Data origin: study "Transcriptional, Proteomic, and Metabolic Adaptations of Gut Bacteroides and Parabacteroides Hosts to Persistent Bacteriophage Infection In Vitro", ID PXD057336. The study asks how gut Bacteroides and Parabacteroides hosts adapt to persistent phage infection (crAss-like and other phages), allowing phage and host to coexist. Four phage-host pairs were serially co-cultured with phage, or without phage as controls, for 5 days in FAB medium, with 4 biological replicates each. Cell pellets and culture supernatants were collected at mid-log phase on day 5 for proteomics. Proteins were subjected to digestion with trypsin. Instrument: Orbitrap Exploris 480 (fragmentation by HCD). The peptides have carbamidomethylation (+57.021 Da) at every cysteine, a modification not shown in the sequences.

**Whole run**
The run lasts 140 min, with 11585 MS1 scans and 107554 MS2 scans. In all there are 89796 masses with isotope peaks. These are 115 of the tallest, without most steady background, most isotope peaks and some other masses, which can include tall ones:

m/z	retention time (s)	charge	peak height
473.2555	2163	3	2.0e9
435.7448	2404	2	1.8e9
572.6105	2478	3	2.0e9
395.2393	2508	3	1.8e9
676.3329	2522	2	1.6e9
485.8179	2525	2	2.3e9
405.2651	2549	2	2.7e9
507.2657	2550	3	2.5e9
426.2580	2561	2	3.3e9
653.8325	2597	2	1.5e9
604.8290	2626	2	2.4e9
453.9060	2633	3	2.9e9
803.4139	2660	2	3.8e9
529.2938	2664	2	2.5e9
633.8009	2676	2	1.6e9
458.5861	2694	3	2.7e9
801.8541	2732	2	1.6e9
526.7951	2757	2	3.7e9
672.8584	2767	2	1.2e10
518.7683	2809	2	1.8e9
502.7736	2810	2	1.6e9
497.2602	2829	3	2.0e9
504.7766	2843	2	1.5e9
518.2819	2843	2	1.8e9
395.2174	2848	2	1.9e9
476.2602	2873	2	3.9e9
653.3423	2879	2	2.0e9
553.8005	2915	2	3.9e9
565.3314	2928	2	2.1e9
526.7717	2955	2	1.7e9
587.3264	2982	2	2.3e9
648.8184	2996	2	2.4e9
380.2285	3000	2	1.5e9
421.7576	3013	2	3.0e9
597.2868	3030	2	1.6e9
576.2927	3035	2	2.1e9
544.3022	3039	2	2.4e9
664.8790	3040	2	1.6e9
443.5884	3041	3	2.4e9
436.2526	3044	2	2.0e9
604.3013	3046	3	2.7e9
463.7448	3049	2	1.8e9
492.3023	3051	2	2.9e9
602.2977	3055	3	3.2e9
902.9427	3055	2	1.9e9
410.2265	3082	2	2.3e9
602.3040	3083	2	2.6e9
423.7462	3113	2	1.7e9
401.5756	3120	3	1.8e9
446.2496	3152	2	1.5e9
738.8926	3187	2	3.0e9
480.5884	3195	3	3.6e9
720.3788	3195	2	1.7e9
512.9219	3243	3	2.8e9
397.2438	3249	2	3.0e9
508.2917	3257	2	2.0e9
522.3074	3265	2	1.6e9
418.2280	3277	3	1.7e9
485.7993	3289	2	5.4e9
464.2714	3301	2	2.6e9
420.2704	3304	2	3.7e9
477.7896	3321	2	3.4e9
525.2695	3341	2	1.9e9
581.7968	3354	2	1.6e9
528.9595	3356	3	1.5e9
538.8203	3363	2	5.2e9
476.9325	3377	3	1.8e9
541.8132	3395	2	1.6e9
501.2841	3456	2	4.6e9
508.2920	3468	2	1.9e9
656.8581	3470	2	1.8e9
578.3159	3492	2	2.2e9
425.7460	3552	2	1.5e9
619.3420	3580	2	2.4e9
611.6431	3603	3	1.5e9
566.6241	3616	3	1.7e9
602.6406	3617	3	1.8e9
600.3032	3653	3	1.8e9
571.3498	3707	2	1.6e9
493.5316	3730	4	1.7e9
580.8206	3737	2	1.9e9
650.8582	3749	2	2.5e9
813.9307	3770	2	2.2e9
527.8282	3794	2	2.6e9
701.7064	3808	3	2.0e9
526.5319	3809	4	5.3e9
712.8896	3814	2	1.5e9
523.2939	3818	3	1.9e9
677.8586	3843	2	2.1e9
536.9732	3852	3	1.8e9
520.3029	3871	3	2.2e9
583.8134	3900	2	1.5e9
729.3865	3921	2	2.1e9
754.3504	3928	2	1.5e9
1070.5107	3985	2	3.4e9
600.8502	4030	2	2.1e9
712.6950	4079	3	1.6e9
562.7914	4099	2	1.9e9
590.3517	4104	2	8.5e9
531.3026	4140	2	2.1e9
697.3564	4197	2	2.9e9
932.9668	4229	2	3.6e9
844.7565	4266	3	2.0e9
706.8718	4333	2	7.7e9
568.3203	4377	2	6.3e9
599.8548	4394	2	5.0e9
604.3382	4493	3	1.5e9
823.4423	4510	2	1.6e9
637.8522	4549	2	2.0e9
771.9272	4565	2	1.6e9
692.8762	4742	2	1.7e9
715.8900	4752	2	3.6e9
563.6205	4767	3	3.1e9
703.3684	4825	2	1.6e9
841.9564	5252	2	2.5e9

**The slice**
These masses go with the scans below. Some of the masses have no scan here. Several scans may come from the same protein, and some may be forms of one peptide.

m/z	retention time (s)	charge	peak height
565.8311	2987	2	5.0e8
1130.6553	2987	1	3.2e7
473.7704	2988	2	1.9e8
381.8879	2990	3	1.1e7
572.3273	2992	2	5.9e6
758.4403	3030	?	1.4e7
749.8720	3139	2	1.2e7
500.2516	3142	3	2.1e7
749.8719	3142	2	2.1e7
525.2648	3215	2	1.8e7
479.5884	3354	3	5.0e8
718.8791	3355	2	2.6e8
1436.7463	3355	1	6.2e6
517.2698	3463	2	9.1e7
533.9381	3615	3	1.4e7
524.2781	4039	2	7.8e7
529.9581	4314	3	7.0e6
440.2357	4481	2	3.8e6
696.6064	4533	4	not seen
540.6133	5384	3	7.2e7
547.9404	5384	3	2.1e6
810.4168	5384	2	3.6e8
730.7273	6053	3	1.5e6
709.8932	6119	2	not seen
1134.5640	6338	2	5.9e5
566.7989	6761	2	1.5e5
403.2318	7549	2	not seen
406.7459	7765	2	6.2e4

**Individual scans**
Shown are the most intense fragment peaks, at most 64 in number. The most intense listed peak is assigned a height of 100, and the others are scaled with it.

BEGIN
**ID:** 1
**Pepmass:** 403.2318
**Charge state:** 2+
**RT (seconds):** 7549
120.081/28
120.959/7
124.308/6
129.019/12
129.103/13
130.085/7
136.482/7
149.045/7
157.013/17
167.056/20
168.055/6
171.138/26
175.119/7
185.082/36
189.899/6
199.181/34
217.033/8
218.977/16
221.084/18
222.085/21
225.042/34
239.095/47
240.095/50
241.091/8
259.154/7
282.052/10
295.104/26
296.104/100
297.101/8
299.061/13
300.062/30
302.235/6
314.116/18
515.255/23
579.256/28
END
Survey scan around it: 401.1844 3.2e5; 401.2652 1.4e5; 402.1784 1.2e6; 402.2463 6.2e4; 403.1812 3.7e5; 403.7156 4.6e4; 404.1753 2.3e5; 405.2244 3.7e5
Assignment: unidentified

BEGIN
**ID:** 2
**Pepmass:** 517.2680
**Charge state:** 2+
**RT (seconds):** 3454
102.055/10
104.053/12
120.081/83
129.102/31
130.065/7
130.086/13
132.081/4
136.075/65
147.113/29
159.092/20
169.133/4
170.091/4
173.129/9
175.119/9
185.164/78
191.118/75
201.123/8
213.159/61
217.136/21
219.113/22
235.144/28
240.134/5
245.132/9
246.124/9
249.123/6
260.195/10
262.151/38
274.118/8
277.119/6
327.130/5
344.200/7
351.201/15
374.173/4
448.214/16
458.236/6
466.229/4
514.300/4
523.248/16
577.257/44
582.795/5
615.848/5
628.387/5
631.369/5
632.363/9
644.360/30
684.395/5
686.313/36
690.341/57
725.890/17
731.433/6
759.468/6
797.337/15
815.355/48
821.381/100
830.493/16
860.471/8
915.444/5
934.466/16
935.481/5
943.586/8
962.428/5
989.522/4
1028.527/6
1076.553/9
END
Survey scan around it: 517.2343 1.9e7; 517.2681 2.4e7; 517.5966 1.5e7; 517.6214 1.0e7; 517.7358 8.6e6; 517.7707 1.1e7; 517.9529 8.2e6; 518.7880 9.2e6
Assignment: VLMLEADSR
Probability correct: 99%
From: DNA-directed RNA polymerase subunit alpha (rpoA, Q8A4A2, Bacteroides thetaiotaomicron)
Peak identities: y1 (175.119); y2 (262.151); y4 (448.214); y5 (577.257); y6 (690.341); y7 (821.381); y8 (934.466); b2 (213.159); b3 (344.200); a2 (185.164); int(MLE) (374.173); E immonium (102.055); M immonium (104.053)
Likely also present: AFEYGDGFK, charge 2, m/z 517.23; its peaks: y1 (147.113); b2 (219.113); y3 (351.201); y4 (466.229); y5 (523.248); y6 (686.313); y7 (815.355); y8 (962.428)

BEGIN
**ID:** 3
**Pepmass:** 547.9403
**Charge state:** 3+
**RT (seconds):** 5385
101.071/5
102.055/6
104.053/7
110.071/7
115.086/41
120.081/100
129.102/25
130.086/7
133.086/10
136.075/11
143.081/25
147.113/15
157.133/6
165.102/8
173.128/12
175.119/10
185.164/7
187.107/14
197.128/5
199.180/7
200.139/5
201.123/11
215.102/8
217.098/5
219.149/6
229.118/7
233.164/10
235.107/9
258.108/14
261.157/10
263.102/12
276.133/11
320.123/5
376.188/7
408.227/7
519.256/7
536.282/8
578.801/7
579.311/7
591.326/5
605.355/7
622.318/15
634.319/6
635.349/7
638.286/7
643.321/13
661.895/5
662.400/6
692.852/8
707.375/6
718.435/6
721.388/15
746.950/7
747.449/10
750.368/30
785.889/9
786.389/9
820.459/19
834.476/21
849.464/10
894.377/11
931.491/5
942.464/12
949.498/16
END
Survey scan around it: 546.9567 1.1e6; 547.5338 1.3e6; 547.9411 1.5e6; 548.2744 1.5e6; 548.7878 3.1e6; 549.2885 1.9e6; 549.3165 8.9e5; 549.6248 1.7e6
Assignment: AADVETLGDLVQFNK plus a sodium ion in place of a proton (+21.982 Da), site not determined
Probability correct: 90%
From: DNA-directed RNA polymerase subunit alpha (rpoA, Q8A4A2, Bacteroides thetaiotaomicron)
Peak identities: y1 (147.113); y2 (261.157); y3 (408.227); y4 (536.282); y5 (635.349); y8 (942.464); y10(2+) (578.801); y11(2+) (643.321); y12(2+) (692.852); y13(2+) (750.368); y14(2+) (785.889); b2 (143.081); b3 (258.108); b9 (894.377); y1-H2O (129.102); y1-NH3 (130.086); y4-NH3 (519.256); y11-H2O(2+) (634.319); a2 (115.086); int(DV-CO) (187.107); int(VE-CO) (201.123); int(DV) (215.102); int(VE) (229.118); int(QF) (276.133); Q immonium (101.071); E immonium (102.055); F immonium (120.081); y14(2+) M+1 (786.389)

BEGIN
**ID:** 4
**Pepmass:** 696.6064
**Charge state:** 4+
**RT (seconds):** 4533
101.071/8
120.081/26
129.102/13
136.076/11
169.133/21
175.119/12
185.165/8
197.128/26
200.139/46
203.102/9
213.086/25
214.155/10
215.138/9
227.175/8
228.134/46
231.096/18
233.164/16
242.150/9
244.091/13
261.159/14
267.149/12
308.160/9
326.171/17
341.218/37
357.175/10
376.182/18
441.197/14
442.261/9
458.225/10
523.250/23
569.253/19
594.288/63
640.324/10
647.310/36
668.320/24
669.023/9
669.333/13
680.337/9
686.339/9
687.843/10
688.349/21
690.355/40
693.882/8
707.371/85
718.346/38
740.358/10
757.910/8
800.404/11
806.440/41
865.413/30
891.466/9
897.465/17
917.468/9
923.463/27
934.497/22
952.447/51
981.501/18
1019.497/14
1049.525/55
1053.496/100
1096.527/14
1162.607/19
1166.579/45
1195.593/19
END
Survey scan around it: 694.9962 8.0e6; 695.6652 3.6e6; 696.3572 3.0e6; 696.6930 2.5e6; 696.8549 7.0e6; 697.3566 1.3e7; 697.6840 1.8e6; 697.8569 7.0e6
Assignment: unassigned
Some peaks fit a peptide that may have been co-isolated: ETIDQVIAFNDK, charge 2, m/z 696.85; its peaks: b2 (231.096); y3 (376.182); y4 (523.250); y5 (594.288); b6 (686.339); y6 (707.371); y7 (806.440); y8 (934.497); y9 (1049.525); y10 (1162.607)

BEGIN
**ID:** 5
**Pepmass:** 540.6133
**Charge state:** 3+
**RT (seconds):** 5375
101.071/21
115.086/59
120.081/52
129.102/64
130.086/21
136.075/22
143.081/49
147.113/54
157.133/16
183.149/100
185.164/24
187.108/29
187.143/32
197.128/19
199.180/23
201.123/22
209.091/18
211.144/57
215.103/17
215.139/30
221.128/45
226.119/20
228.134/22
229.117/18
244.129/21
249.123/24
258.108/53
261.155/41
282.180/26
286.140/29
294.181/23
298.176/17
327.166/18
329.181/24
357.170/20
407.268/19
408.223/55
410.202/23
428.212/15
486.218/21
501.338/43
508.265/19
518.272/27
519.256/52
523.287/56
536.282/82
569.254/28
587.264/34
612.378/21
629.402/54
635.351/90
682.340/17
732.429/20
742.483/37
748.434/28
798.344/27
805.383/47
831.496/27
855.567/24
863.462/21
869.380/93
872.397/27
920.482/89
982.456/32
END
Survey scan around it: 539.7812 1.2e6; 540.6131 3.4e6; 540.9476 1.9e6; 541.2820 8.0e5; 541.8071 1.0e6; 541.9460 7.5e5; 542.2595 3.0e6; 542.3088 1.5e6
Compared with scan 3, this peptide measures about 21.98 Da lighter. Recurring here: that scan's b2, b3, y1, y2, y3, y4 and y5. Shifted by that mass: that scan's b9 to 872.397, y8 to 920.482.
Assignment: AADVETLGDLVQFNK
Probability correct: 99%
From: DNA-directed RNA polymerase subunit alpha (rpoA, Q8A4A2, Bacteroides thetaiotaomicron)
Peak identities: y1 (147.113); y2 (261.155); y3 (408.223); y4 (536.282); y5 (635.351); y6 (748.434); y7 (863.462); y8 (920.482); b2 (143.081); b3 (258.108); b5 (486.218); b6 (587.264); b9 (872.397); y1-H2O (129.102); y1-NH3 (130.086); y2-NH3 (244.129); y4-H2O (518.272); y4-NH3 (519.256); b6-H2O (569.254); b7-H2O (682.340); a2 (115.086); int(DV-CO) (187.108); int(TL-CO) (187.143); int(TL-H2O) (197.128); int(VE-CO) (201.123); int(DV) (215.103); int(TL) (215.139); int(VQ) (228.134); int(VE) (229.117); int(ADV) (286.140); Q immonium (101.071); F immonium (120.081)

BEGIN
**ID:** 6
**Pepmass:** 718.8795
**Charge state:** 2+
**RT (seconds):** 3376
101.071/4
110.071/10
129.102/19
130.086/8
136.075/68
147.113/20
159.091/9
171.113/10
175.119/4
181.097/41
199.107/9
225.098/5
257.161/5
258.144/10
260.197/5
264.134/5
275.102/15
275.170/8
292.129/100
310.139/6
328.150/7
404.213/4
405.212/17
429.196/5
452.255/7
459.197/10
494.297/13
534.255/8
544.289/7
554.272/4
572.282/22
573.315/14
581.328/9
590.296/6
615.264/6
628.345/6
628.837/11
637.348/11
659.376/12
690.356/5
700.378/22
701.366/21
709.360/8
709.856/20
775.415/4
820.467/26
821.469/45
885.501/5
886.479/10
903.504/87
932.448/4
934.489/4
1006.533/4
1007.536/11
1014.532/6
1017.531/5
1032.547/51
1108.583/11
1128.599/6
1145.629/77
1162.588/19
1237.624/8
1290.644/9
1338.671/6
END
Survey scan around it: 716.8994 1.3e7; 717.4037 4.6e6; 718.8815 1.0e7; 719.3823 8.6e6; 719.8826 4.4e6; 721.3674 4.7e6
Assignment: YQIEPFRVEQK
Probability correct: 99%
From: a variant or close relative of DNA-directed RNA polymerase subunit alpha (rpoA, Q8A4A2, Bacteroides thetaiotaomicron)
Peak identities: y1 (147.113); y2 (275.170); y3 (404.213); y5 (659.376); y7 (903.504); y7(2+) (452.255); y8 (1032.547); y9 (1145.629); y9(2+) (573.315); y10(2+) (637.348); b2 (292.129); b3 (405.212); b4 (534.255); b9 (1162.588); b10 (1290.644); y1-H2O (129.102); y1-NH3 (130.086); y2-H2O (257.161); y2-NH3 (258.144); y7-NH3 (886.479); y8-H2O (1014.532); y9-NH3 (1128.599); y10-H2O(2+) (628.345); y10-NH3(2+) (628.837); b2-NH3 (275.102); a2 (264.134); Q immonium (101.071); Y immonium (136.075)

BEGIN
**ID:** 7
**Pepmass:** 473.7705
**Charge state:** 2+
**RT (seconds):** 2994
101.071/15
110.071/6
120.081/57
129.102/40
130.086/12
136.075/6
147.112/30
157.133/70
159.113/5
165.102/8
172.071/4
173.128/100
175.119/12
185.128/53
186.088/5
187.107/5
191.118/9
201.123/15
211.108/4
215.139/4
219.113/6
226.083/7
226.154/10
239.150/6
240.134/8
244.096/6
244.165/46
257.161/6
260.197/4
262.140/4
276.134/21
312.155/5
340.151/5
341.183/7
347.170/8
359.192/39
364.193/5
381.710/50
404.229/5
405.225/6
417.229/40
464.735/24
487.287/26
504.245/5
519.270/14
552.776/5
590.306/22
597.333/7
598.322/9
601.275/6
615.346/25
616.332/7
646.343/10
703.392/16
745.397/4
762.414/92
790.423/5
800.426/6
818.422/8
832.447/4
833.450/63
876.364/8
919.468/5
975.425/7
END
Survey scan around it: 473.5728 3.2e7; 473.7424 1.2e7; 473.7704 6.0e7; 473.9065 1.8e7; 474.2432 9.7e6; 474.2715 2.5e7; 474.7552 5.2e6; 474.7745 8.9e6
Assignment: LAFQKPDK
Probability correct: 99%
From: DNA-directed RNA polymerase subunit alpha (rpoA, Q8A4A2, Bacteroides thetaiotaomicron)
Peak identities: y1 (147.112); y2 (262.140); y3 (359.192); y4 (487.287); y5 (615.346); y6 (762.414); y6(2+) (381.710); y7 (833.450); y7(2+) (417.229); b2 (185.128); b7 (800.426); y1-H2O (129.102); y1-NH3 (130.086); y3-H2O (341.183); y5-H2O (597.333); y5-NH3 (598.322); a2 (157.133); int(AF-CO) (191.118); int(AF) (219.113); int(KP) (226.154); int(QK) (257.161); int(FQ) (276.134); int(AFQ) (347.170); int(FQK) (404.229); Q immonium (101.071); F immonium (120.081)

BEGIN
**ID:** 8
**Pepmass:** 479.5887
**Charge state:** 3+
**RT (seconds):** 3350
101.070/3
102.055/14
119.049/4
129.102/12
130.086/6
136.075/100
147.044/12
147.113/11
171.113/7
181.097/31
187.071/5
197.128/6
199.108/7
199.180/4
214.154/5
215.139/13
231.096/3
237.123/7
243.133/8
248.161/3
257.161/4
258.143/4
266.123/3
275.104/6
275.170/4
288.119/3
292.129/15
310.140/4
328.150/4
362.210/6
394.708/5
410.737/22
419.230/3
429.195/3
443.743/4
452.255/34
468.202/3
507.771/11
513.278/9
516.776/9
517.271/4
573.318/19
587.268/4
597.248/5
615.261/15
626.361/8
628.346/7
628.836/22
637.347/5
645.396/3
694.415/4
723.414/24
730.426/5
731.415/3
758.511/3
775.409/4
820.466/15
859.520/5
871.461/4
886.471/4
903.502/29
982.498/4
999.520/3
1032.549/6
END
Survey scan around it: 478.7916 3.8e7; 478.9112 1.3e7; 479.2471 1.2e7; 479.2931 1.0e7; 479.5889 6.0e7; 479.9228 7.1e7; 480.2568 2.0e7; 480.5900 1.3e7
The same neutral mass as scan 6, in a different charge state and at about the same time. The peaks in common include that scan's b2, y1, y2, y7, y7(2+), y8, y9(2+) and y10(2+).
Assignment: YQIEPFRVEQK
Probability correct: 99%
From: a variant or close relative of DNA-directed RNA polymerase subunit alpha (rpoA, Q8A4A2, Bacteroides thetaiotaomicron)
Peak identities: y1 (147.113); y2 (275.170); y7 (903.502); y7(2+) (452.255); y8 (1032.549); y8(2+) (516.776); y9(2+) (573.318); y10(2+) (637.347); b2 (292.129); b8(2+) (517.271); y1-H2O (129.102); y1-NH3 (130.086); y2-H2O (257.161); y2-NH3 (258.143); y7-NH3 (886.471); y7-NH3(2+) (443.743); y8-H2O(2+) (507.771); y10-H2O(2+) (628.346); y10-NH3(2+) (628.836); b2-NH3 (275.104); int(IE-CO) (215.139); int(IE) (243.133); int(RVEQ) (513.278); Q immonium (101.070); E immonium (102.055); Y immonium (136.075)

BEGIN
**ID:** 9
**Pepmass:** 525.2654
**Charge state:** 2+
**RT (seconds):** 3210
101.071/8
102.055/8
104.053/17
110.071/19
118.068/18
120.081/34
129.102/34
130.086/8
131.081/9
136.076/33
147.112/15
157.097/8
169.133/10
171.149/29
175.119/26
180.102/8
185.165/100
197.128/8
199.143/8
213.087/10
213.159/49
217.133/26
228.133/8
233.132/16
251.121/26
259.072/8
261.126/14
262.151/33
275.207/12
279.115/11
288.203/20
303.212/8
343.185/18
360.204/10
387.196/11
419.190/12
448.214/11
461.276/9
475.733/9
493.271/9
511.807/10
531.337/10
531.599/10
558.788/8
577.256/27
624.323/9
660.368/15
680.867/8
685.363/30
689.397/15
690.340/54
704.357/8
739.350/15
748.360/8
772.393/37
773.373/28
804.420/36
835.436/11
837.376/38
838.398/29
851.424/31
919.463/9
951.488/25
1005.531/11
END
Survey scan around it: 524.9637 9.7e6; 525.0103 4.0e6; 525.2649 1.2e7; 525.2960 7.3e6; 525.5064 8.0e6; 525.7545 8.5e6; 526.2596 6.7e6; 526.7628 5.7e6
Relative to scan 2, this peptide measures about 15.99 Da heavier. Shared peaks include that scan's b2, y1, y2, y4, y5 and y6. Moved by the same mass: scan 2's y7 to 837.376.
Assignment: VLM(ox)LEADSR
Probability correct: 99%
From: DNA-directed RNA polymerase subunit alpha (rpoA, Q8A4A2, Bacteroides thetaiotaomicron)
Peak identities: y1 (175.119); y2 (262.151); y4 (448.214); y5 (577.256); y6 (690.340); y7 (837.376); y7(2+) (419.190); y8(2+) (475.733); b2 (213.159); y7-CH4SO (773.373); a2 (185.165); precursor-CH4SO(2+) (493.271); E immonium (102.055); M immonium (104.053)

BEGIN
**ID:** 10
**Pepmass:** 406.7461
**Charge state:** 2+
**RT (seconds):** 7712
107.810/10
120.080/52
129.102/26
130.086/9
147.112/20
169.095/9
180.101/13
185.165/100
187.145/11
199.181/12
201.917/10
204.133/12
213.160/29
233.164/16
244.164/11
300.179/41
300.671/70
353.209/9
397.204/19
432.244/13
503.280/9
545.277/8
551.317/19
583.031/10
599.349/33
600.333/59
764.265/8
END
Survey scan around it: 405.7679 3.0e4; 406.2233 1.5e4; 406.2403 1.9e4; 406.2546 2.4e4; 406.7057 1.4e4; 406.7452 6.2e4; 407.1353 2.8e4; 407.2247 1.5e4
Assignment: none found

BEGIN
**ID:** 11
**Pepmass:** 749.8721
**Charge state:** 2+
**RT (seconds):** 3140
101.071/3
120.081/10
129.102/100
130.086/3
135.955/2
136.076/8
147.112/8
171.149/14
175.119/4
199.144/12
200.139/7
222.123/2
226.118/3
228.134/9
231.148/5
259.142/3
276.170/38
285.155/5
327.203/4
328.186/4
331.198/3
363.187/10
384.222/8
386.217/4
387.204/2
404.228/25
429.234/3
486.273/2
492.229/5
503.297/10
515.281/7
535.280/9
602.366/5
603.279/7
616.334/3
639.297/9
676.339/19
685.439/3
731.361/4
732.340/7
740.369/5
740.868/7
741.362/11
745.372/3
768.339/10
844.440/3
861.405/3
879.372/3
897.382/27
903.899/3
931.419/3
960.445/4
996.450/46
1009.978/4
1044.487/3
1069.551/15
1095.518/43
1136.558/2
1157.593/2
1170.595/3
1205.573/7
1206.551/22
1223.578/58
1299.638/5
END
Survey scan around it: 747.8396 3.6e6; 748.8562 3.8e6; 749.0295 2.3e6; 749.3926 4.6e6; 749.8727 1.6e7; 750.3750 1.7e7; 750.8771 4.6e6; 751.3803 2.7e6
Assignment: FKQVVEEFESEK
Probability correct: 99%
From: DNA-directed RNA polymerase subunit alpha (rpoA, Q8A4A2, Bacteroides thetaiotaomicron)
Peak identities: y1 (147.112); y3 (363.187); y4 (492.229); y5 (639.297); y6 (768.339); y7 (897.382); y8 (996.450); y9 (1095.518); y11(2+) (676.339); b2 (276.170); b3 (404.228); b4 (503.297); b5 (602.366); b9 (1136.558); y1-H2O (129.102); y1-NH3 (130.086); y7-H2O (879.372); b2-NH3 (259.142); b3-H2O (386.217); b3-NH3 (387.204); b4-NH3 (486.273); b10-H2O (1205.573); precursor-H2O(2+) (740.868); precursor-NH3(2+) (741.362); int(QV-CO) (200.139); int(QV) (228.134); int(QVV) (327.203); Q immonium (101.071); F immonium (120.081)
Likely also present: VVETPQVETPKAEA, charge 2, m/z 749.39; its peaks: b2 (199.144); b3 (328.186); b4 (429.234); y5 (515.281); y7 (745.372); y8 (844.440); y10 (1069.551); y11 (1170.595); y12 (1299.638)

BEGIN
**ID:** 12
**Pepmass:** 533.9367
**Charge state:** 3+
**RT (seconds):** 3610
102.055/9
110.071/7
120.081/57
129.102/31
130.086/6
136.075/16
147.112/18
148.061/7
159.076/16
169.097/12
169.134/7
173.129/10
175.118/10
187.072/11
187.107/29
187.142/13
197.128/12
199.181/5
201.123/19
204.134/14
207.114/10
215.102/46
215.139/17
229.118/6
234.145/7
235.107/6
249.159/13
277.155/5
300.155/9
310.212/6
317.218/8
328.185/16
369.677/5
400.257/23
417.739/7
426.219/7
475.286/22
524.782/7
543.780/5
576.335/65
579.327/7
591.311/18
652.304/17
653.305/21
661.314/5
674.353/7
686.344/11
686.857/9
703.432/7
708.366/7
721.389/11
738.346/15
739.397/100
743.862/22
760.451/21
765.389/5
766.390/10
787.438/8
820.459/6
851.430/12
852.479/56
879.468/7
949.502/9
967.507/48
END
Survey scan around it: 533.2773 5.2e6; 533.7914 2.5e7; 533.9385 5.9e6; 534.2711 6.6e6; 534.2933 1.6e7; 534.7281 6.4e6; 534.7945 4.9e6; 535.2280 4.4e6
Assignment: IDGVEHEFSSVPGVK
Probability correct: 98%
From: DNA-directed RNA polymerase subunit alpha (rpoA, Q8A4A2, Bacteroides thetaiotaomicron)
Peak identities: y1 (147.112); y4 (400.257); y8 (820.459); y9 (949.502); y10(2+) (543.780); y13(2+) (686.344); y14(2+) (743.862); b2 (229.118); y1-H2O (129.102); y1-NH3 (130.086); a2 (201.123); E immonium (102.055); H immonium (110.071); F immonium (120.081)
Likely also present: VDIYTGTLGK, charge 2, m/z 533.79; its peaks: y2 (204.134); b2 (215.102); y3 (317.218); b3 (328.185); y5 (475.286); y6 (576.335); y7 (739.397); y8 (852.479); y9 (967.507)

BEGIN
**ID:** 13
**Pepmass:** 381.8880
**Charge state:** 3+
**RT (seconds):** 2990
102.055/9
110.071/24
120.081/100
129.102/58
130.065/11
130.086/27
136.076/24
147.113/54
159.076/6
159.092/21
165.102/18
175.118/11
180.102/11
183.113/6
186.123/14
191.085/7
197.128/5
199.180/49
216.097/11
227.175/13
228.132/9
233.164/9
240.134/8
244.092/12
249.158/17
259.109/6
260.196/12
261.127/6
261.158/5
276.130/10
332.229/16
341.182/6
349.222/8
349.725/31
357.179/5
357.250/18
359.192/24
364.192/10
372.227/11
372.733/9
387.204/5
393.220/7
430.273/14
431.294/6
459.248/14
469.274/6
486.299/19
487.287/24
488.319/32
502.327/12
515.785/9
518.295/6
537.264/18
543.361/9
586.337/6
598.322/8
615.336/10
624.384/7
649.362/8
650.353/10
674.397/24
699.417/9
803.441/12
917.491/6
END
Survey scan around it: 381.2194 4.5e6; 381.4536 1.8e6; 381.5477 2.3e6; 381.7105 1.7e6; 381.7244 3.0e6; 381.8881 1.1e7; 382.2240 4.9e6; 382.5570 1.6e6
Assignment: LLNEWGVGKK
Probability correct: 99%
From: TPM domain-containing protein (DW712_10505, A0A414LBP9, Bacteroides intestinalis)
Peak identities: y1 (147.113); y3 (332.229); y4 (431.294); y5 (488.319); y6 (674.397); y7 (803.441); y8 (917.491); y8(2+) (459.248); y9(2+) (515.785); b2 (227.175); y1-H2O (129.102); y1-NH3 (130.086); y7-H2O(2+) (393.220); a2 (199.180); int(LNE) (357.179); E immonium (102.055); W immonium (159.092)

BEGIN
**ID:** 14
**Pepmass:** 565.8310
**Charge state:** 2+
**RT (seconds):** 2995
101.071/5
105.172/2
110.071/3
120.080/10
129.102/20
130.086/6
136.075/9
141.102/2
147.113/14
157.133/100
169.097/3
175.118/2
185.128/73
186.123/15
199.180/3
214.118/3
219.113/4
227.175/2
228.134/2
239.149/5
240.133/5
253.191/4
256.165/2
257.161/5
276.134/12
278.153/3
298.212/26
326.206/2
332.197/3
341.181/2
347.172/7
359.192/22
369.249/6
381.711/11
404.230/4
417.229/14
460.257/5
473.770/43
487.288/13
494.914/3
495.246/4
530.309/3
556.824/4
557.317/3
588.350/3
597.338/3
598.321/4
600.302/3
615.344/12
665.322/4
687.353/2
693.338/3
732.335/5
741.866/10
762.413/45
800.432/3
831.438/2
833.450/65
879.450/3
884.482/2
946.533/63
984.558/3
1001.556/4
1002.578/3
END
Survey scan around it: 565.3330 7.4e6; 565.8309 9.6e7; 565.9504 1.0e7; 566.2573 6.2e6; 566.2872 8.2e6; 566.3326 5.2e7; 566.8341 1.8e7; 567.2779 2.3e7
Compared with scan 7, this peptide measures about 184.12 Da heavier. The two peak together, so the shorter may have broken off the longer in the ion source. Shared peaks include scan 7's y1, y3, y4, y5, y6, y6(2+), y7 and y7(2+). Shifted by that mass: that scan's b2 to 369.249 (b4 here), b7 to 984.558 (b9 here).
Assignment: AILAFQKPDK
Probability correct: 99%
From: DNA-directed RNA polymerase subunit alpha (rpoA, Q8A4A2, Bacteroides thetaiotaomicron)
Peak identities: y1 (147.113); y3 (359.192); y4 (487.288); y5 (615.344); y6 (762.413); y6(2+) (381.711); y7 (833.450); y7(2+) (417.229); y8 (946.533); y8(2+) (473.770); y9(2+) (530.309); b2 (185.128); b3 (298.212); b4 (369.249); b9 (984.558); y1-H2O (129.102); y1-NH3 (130.086); y3-H2O (341.181); y5-H2O (597.338); y5-NH3 (598.321); a2 (157.133); precursor-H2O(2+) (556.824); precursor-NH3(2+) (557.317); int(IL-CO) (199.180); int(AF) (219.113); int(IL) (227.175); int(QK) (257.161); int(FQ) (276.134); int(LAF) (332.197); int(AFQ) (347.172); int(FQK) (404.230); int(LAFQ) (460.257); Q immonium (101.071); F immonium (120.080)

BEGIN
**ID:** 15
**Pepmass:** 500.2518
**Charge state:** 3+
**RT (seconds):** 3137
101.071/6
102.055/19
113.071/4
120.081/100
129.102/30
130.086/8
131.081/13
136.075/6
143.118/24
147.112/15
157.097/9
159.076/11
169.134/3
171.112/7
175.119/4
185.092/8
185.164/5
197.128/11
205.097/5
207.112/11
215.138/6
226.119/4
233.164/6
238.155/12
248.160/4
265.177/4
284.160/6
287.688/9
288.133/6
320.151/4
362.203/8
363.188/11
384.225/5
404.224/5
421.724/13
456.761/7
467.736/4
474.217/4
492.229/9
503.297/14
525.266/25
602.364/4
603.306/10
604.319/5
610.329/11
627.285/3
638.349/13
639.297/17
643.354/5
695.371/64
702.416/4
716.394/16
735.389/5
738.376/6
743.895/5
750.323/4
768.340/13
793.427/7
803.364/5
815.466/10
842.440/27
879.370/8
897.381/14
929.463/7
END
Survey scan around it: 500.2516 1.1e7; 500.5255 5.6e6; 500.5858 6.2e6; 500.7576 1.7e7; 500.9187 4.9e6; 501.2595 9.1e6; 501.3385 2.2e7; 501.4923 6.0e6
Same neutral mass as scan 11, in a different charge state and at about the same time. Recurring here: that scan's b4, b5, y1, y3, y4, y5, y6 and y7.
Assignment: FKQVVEEFESEK
Probability correct: 99%
From: DNA-directed RNA polymerase subunit alpha (rpoA, Q8A4A2, Bacteroides thetaiotaomicron)
Peak identities: y1 (147.112); y3 (363.188); y4 (492.229); y5 (639.297); y5(2+) (320.151); y6 (768.340); y7 (897.381); b3 (404.224); b4 (503.297); b5 (602.364); y1-H2O (129.102); y1-NH3 (130.086); y4-H2O (474.217); y6-H2O (750.323); y7-H2O (879.370); b7-H2O (842.440); b7-H2O(2+) (421.724); Q immonium (101.071); E immonium (102.055); F immonium (120.081)
Likely also present: ASFGIYNTK, charge 2, m/z 500.76; its peaks: b2 (159.076); y2 (248.160); y3 (362.203); y4 (525.266); y5 (638.349); y6 (695.371)

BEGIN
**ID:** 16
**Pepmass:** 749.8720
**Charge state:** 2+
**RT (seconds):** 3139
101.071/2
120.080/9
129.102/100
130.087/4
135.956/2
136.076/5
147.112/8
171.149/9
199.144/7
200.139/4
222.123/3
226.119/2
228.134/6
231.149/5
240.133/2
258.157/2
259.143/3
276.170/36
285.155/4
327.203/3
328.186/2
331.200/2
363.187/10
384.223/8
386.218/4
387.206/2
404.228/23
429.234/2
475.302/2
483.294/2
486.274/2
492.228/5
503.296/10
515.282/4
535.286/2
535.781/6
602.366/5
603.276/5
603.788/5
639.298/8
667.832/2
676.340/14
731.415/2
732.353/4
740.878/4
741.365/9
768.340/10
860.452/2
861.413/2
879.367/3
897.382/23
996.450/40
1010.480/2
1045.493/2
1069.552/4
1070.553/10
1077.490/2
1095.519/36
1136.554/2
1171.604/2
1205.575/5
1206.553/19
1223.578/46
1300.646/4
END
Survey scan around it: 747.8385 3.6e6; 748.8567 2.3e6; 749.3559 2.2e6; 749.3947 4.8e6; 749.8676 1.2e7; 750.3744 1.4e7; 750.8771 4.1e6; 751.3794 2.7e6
The same precursor as scan 11 and at about the same time. The peaks in common include scan 11's y3, y4, y5, y6, y7, y8, y9 and y11(2+).
Assignment: FKQVVEEFESEK
Probability correct: 99%
From: DNA-directed RNA polymerase subunit alpha (rpoA, Q8A4A2, Bacteroides thetaiotaomicron)
Peak identities: y1 (147.112); y3 (363.187); y4 (492.228); y5 (639.298); y6 (768.340); y7 (897.382); y8 (996.450); y9 (1095.519); y11(2+) (676.340); b2 (276.170); b3 (404.228); b4 (503.296); b5 (602.366); b7 (860.452); b9 (1136.554); y1-H2O (129.102); y1-NH3 (130.087); y7-H2O (879.367); y11-NH3(2+) (667.832); b2-H2O (258.157); b2-NH3 (259.143); b3-H2O (386.218); b3-NH3 (387.206); b4-NH3 (486.274); b10-H2O (1205.575); b10-NH3(2+) (603.788); a4 (475.302); precursor-NH3(2+) (741.365); int(QV-CO) (200.139); int(QV) (228.134); int(QVV) (327.203); Q immonium (101.071); F immonium (120.080)
Likely also present: VVETPQVETPKAEA, charge 2, m/z 749.39; its peaks: b2 (199.144); b3 (328.186); b4 (429.234); y5 (515.282); y10 (1069.552)

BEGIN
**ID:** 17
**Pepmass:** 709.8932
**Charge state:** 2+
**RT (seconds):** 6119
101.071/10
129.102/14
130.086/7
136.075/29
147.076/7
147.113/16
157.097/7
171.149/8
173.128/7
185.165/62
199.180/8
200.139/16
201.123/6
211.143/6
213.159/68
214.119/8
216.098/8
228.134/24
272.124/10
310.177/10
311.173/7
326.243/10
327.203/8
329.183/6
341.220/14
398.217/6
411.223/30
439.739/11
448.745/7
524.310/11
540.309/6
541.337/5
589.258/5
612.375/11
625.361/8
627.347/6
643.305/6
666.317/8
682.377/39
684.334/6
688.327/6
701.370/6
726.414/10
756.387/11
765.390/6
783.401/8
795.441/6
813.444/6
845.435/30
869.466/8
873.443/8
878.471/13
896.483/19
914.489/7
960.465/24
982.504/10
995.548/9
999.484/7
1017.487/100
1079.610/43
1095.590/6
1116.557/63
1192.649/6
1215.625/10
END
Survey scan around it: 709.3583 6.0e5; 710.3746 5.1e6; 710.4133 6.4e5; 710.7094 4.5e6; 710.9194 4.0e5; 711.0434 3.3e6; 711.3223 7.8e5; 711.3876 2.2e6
Assignment: KEAANLFNEVRK
Probability correct: 90%
From: RagB/SusD family nutrient uptake outer membrane protein (B5E52_16550, A0A1Y4V3W9, Bacteroides xylanisolvens)
Peak identities: y1 (147.113); b3 (329.183); b6 (627.347); b9 (1017.487); b10 (1116.557); y1-H2O (129.102); y1-NH3 (130.086); b3-H2O (311.173); b9-H2O (999.484); precursor-NH3(2+) (701.370); int(EAA) (272.124)
Likely also present: IVISQANSTVVGDYGTITYK, charge 3, m/z 710.38; its peaks: b2 (213.159); y2 (310.177); b3 (326.243); y3 (411.223); y4 (524.310); b5 (541.337); b6 (612.375); y6 (682.377); b7 (726.414); b8 (813.444); y7 (845.435); b9 (914.489); y8 (960.465); y11 (1215.625)

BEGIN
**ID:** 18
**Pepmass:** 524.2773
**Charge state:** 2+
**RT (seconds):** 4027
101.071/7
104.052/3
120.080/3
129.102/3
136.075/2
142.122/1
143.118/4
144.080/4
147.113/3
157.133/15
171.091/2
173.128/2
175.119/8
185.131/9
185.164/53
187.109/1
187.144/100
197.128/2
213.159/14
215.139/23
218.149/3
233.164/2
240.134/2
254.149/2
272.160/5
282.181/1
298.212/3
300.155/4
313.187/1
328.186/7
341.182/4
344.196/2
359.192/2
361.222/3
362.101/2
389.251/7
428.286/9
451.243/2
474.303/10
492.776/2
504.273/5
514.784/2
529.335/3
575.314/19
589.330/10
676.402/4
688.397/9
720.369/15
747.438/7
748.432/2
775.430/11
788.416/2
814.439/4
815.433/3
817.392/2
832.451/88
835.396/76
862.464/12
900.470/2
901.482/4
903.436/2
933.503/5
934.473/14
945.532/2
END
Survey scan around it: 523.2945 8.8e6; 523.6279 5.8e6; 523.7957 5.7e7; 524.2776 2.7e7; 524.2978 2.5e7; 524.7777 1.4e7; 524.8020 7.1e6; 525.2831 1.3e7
Assignment: LVDMDLSVR
Probability correct: 99%
From: DNA-directed RNA polymerase subunit alpha (rpoA, Q8A4A2, Bacteroides thetaiotaomicron)
Peak identities: y1 (175.119); y3 (361.222); y4 (474.303); y5 (589.330); y6 (720.369); y7 (835.396); y8 (934.473); b2 (213.159); b3 (328.186); y3-NH3 (344.196); y7-H2O (817.392); a2 (185.164); int(DMD) (362.101); M immonium (104.052)
Likely also present: TLGSIADLTR, charge 2, m/z 523.80; its peaks: b2 (215.139); b3 (272.160); b4 (359.192); y3 (389.251); y4 (504.273); y5 (575.314); y6 (688.397); y7 (775.430); y8 (832.451); y9 (945.532)

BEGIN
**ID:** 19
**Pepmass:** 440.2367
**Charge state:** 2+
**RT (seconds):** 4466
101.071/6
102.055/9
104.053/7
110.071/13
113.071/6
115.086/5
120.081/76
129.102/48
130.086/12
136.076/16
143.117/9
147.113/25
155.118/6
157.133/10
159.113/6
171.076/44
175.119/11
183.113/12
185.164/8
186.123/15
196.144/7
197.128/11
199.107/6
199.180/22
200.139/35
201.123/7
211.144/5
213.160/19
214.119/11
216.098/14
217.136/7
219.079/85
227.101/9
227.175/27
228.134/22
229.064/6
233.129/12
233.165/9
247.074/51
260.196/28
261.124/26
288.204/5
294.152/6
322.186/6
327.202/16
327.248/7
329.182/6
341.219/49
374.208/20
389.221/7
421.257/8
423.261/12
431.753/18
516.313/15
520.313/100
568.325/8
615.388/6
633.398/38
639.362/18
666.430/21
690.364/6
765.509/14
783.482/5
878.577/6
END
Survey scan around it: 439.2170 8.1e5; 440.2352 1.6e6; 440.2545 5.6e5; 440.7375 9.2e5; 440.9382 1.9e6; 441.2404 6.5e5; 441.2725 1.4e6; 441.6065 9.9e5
Assignment: DMIPYLK
Probability correct: 90%
From: TPM domain-containing protein (DW712_10505, A0A414LBP9, Bacteroides intestinalis)
Peak identities: y1 (147.113); y2 (260.196); y3 (423.261); y4 (520.313); y5 (633.398); b2 (247.074); y1-H2O (129.102); y1-NH3 (130.086); y6-NH3(2+) (374.208); b2-H2O (229.064); a2 (219.079); M immonium (104.053); Y immonium (136.076)

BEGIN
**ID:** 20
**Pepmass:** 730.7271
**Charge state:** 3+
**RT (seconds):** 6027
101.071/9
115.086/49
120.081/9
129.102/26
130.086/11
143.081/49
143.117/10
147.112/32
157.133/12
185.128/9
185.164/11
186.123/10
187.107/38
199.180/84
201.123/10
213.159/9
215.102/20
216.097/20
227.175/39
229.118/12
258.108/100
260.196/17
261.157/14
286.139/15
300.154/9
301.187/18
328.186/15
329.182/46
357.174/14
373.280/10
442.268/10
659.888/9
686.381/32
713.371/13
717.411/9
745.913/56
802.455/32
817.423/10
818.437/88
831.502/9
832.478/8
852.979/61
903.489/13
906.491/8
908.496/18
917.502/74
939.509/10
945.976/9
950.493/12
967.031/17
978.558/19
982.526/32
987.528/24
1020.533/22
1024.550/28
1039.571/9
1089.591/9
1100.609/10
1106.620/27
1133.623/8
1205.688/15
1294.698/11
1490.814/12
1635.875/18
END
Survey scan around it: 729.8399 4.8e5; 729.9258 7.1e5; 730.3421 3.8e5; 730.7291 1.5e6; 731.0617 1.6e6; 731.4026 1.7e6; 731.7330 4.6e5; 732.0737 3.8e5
Relative to scan 5, the neutral mass is about 570.34 Da heavier. The peaks in common include scan 5's b2, b3 and y1. Moved by the same mass: that scan's y3 to 978.558 (y8 here), y4 to 1106.620 (y9 here), y5 to 1205.688 (y10 here), y8 to 1490.814 (y13 here).
Assignment: AADVETLGDLVQFNKTDLLK
Probability correct: 99%
From: DNA-directed RNA polymerase subunit alpha (rpoA, Q8A4A2, Bacteroides thetaiotaomicron)
Peak identities: y1 (147.112); y2 (260.196); y3 (373.280); y8 (978.558); y9 (1106.620); y10 (1205.688); y11(2+) (659.888); y13 (1490.814); y13(2+) (745.913); y14(2+) (802.455); y15(2+) (852.979); y16(2+) (917.502); y17(2+) (967.031); y18(2+) (1024.550); b2 (143.081); b3 (258.108); b4 (357.174); y1-H2O (129.102); y1-NH3 (130.086); y9-NH3 (1089.591); y16-H2O(2+) (908.496); a2 (115.086); a4 (329.182); int(LV-CO) (185.164); int(DV-CO) (187.107); int(VE-CO) (201.123); int(LV) (213.159); int(DV) (215.102); int(VE) (229.118); int(ADV) (286.139); int(DLV) (328.186); Q immonium (101.071); F immonium (120.081)
Likely also present: ILSAGIPIMGHLGLMPQSINK, charge 3, m/z 730.74; its peaks: b2 (227.175); y2 (261.157); b5 (442.268); y6 (686.381); y7 (817.423); y9 (987.528); y10 (1100.609); y12 (1294.698); y15 (1635.875)

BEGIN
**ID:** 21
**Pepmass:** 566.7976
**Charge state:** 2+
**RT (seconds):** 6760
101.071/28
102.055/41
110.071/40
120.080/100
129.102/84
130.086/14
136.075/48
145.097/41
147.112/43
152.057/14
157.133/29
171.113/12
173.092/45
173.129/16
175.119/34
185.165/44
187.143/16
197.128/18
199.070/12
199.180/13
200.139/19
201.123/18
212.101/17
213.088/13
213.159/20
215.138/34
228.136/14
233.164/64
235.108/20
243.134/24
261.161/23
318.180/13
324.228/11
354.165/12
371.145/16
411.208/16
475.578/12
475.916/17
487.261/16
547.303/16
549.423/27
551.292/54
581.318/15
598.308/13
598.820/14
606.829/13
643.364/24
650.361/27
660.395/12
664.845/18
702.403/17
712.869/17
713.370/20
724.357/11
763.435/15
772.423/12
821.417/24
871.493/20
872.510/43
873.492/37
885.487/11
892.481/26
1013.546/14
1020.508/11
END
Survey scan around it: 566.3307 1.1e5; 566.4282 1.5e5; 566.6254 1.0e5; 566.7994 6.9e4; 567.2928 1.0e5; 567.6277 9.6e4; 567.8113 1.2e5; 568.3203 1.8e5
Assignment: none found

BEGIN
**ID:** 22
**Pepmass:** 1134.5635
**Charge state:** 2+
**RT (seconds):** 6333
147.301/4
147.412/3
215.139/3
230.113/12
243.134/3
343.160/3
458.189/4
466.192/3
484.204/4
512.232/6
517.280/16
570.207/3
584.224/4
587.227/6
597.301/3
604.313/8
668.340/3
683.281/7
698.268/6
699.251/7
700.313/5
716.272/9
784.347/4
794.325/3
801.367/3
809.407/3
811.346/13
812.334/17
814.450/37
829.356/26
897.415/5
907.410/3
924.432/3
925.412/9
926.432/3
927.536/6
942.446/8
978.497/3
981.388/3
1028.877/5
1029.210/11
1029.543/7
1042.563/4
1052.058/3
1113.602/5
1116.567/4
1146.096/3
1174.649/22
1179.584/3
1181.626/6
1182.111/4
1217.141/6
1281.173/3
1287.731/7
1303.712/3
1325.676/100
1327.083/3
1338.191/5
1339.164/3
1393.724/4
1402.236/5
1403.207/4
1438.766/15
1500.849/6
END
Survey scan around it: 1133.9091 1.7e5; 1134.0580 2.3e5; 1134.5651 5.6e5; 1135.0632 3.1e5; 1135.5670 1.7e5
Assignment: EIEDDNLLPDADIPLSPMAAK at M+1
Probability correct: 90%
From: ATP-dependent Clp protease ATP-binding subunit (DW712_12715, A0A415AG23, Bacteroides intestinalis)
Peak identities: y5 (517.280); y6 (604.313); y8 (814.450); y9 (927.536); y10 (1042.563); y11 (1113.602); y13 (1325.676); y14 (1438.766); b2 (243.134); b6 (716.272); b7 (829.356); b8 (942.446); b5-H2O (584.224); b6-H2O (698.268); b6-NH3 (699.251); b7-H2O (811.346); b7-NH3 (812.334); b8-H2O (924.432); b8-NH3 (925.412); a2 (215.139); a7 (801.367); int(DNL) (343.160); int(DDNL) (458.189); int(PDADI) (512.232)

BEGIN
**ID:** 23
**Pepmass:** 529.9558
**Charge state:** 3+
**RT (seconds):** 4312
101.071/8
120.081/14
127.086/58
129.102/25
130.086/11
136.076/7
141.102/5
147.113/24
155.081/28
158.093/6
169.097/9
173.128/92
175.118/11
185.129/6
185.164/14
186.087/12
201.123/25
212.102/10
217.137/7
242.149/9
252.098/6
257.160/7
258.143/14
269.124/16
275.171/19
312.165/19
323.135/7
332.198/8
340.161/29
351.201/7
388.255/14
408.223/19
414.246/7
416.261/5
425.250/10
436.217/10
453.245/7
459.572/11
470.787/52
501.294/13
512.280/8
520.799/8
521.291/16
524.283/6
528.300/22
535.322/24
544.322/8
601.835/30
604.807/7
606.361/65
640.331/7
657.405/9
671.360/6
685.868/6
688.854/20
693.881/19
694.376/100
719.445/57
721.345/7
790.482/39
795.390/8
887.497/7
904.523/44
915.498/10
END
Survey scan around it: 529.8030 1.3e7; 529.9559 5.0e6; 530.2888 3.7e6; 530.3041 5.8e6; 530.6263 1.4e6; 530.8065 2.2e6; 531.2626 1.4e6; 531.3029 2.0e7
Assignment: unidentified
Some peaks fit a peptide that may have been co-isolated: GPNALAFLQK, charge 2, m/z 529.80; its peaks: y1 (147.113); b2 (155.081); b3 (269.124); y2 (275.171); b4 (340.161); y3 (388.255); b5 (453.245); b6 (524.283); y4 (535.322); y5 (606.361); y6 (719.445); y7 (790.482); y8 (904.523)

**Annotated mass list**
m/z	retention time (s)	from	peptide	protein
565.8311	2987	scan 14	AILAFQKPDK	rpoA
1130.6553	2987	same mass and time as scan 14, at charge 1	AILAFQKPDK	rpoA
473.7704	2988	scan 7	LAFQKPDK	rpoA
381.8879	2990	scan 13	LLNEWGVGKK	TPM domain-containing protein (A0A414LBP9)
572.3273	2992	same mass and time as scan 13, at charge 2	LLNEWGVGKK	TPM domain-containing protein (A0A414LBP9)
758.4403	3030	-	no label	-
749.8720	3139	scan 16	FKQVVEEFESEK	rpoA
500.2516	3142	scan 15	FKQVVEEFESEK	rpoA
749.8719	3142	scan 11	FKQVVEEFESEK	rpoA
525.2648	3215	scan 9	VLM(ox)LEADSR	rpoA
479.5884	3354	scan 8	YQIEPFRVEQK	a variant or close relative of rpoA
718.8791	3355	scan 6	YQIEPFRVEQK	a variant or close relative of rpoA
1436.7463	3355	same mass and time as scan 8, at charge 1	YQIEPFRVEQK	a variant or close relative of rpoA
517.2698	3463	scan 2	VLMLEADSR	rpoA
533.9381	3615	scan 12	IDGVEHEFSSVPGVK	rpoA
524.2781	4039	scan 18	LVDMDLSVR	rpoA
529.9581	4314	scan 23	no label	-
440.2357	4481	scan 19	DMIPYLK	TPM domain-containing protein (A0A414LBP9)
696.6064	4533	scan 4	no label	-
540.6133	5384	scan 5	AADVETLGDLVQFNK	rpoA
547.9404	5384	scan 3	AADVETLGDLVQFNK and a sodium ion in place of a proton (+21.982 Da), position not fixed by the fragments	rpoA
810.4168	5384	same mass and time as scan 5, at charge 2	AADVETLGDLVQFNK	rpoA
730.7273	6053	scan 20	AADVETLGDLVQFNKTDLLK	rpoA
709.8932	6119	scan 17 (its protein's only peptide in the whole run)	KEAANLFNEVRK	RagB/SusD family nutrient uptake outer membrane protein (A0A1Y4V3W9) (rests on one peptide)
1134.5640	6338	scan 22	EIEDDNLLPDADIPLSPMAAK at M+1	ATP-dependent Clp protease ATP-binding subunit (A0A415AG23)
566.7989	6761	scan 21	no label	-
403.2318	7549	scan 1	no label	-
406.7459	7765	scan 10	no label	-

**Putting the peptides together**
- Scans 2, 3, 5, 6, 7, 8, 9, 11, 12, 14, 15, 16, 18 and 20: 9 peptides of DNA-directed RNA polymerase subunit alpha (rpoA, Q8A4A2, Bacteroides thetaiotaomicron) or of its close relatives.
- Scans 13 and 19: 2 peptides of TPM domain-containing protein (DW712_10505, A0A414LBP9, Bacteroides intestinalis). These scans cover residues 90-99 and 140-146 of its 301 residues.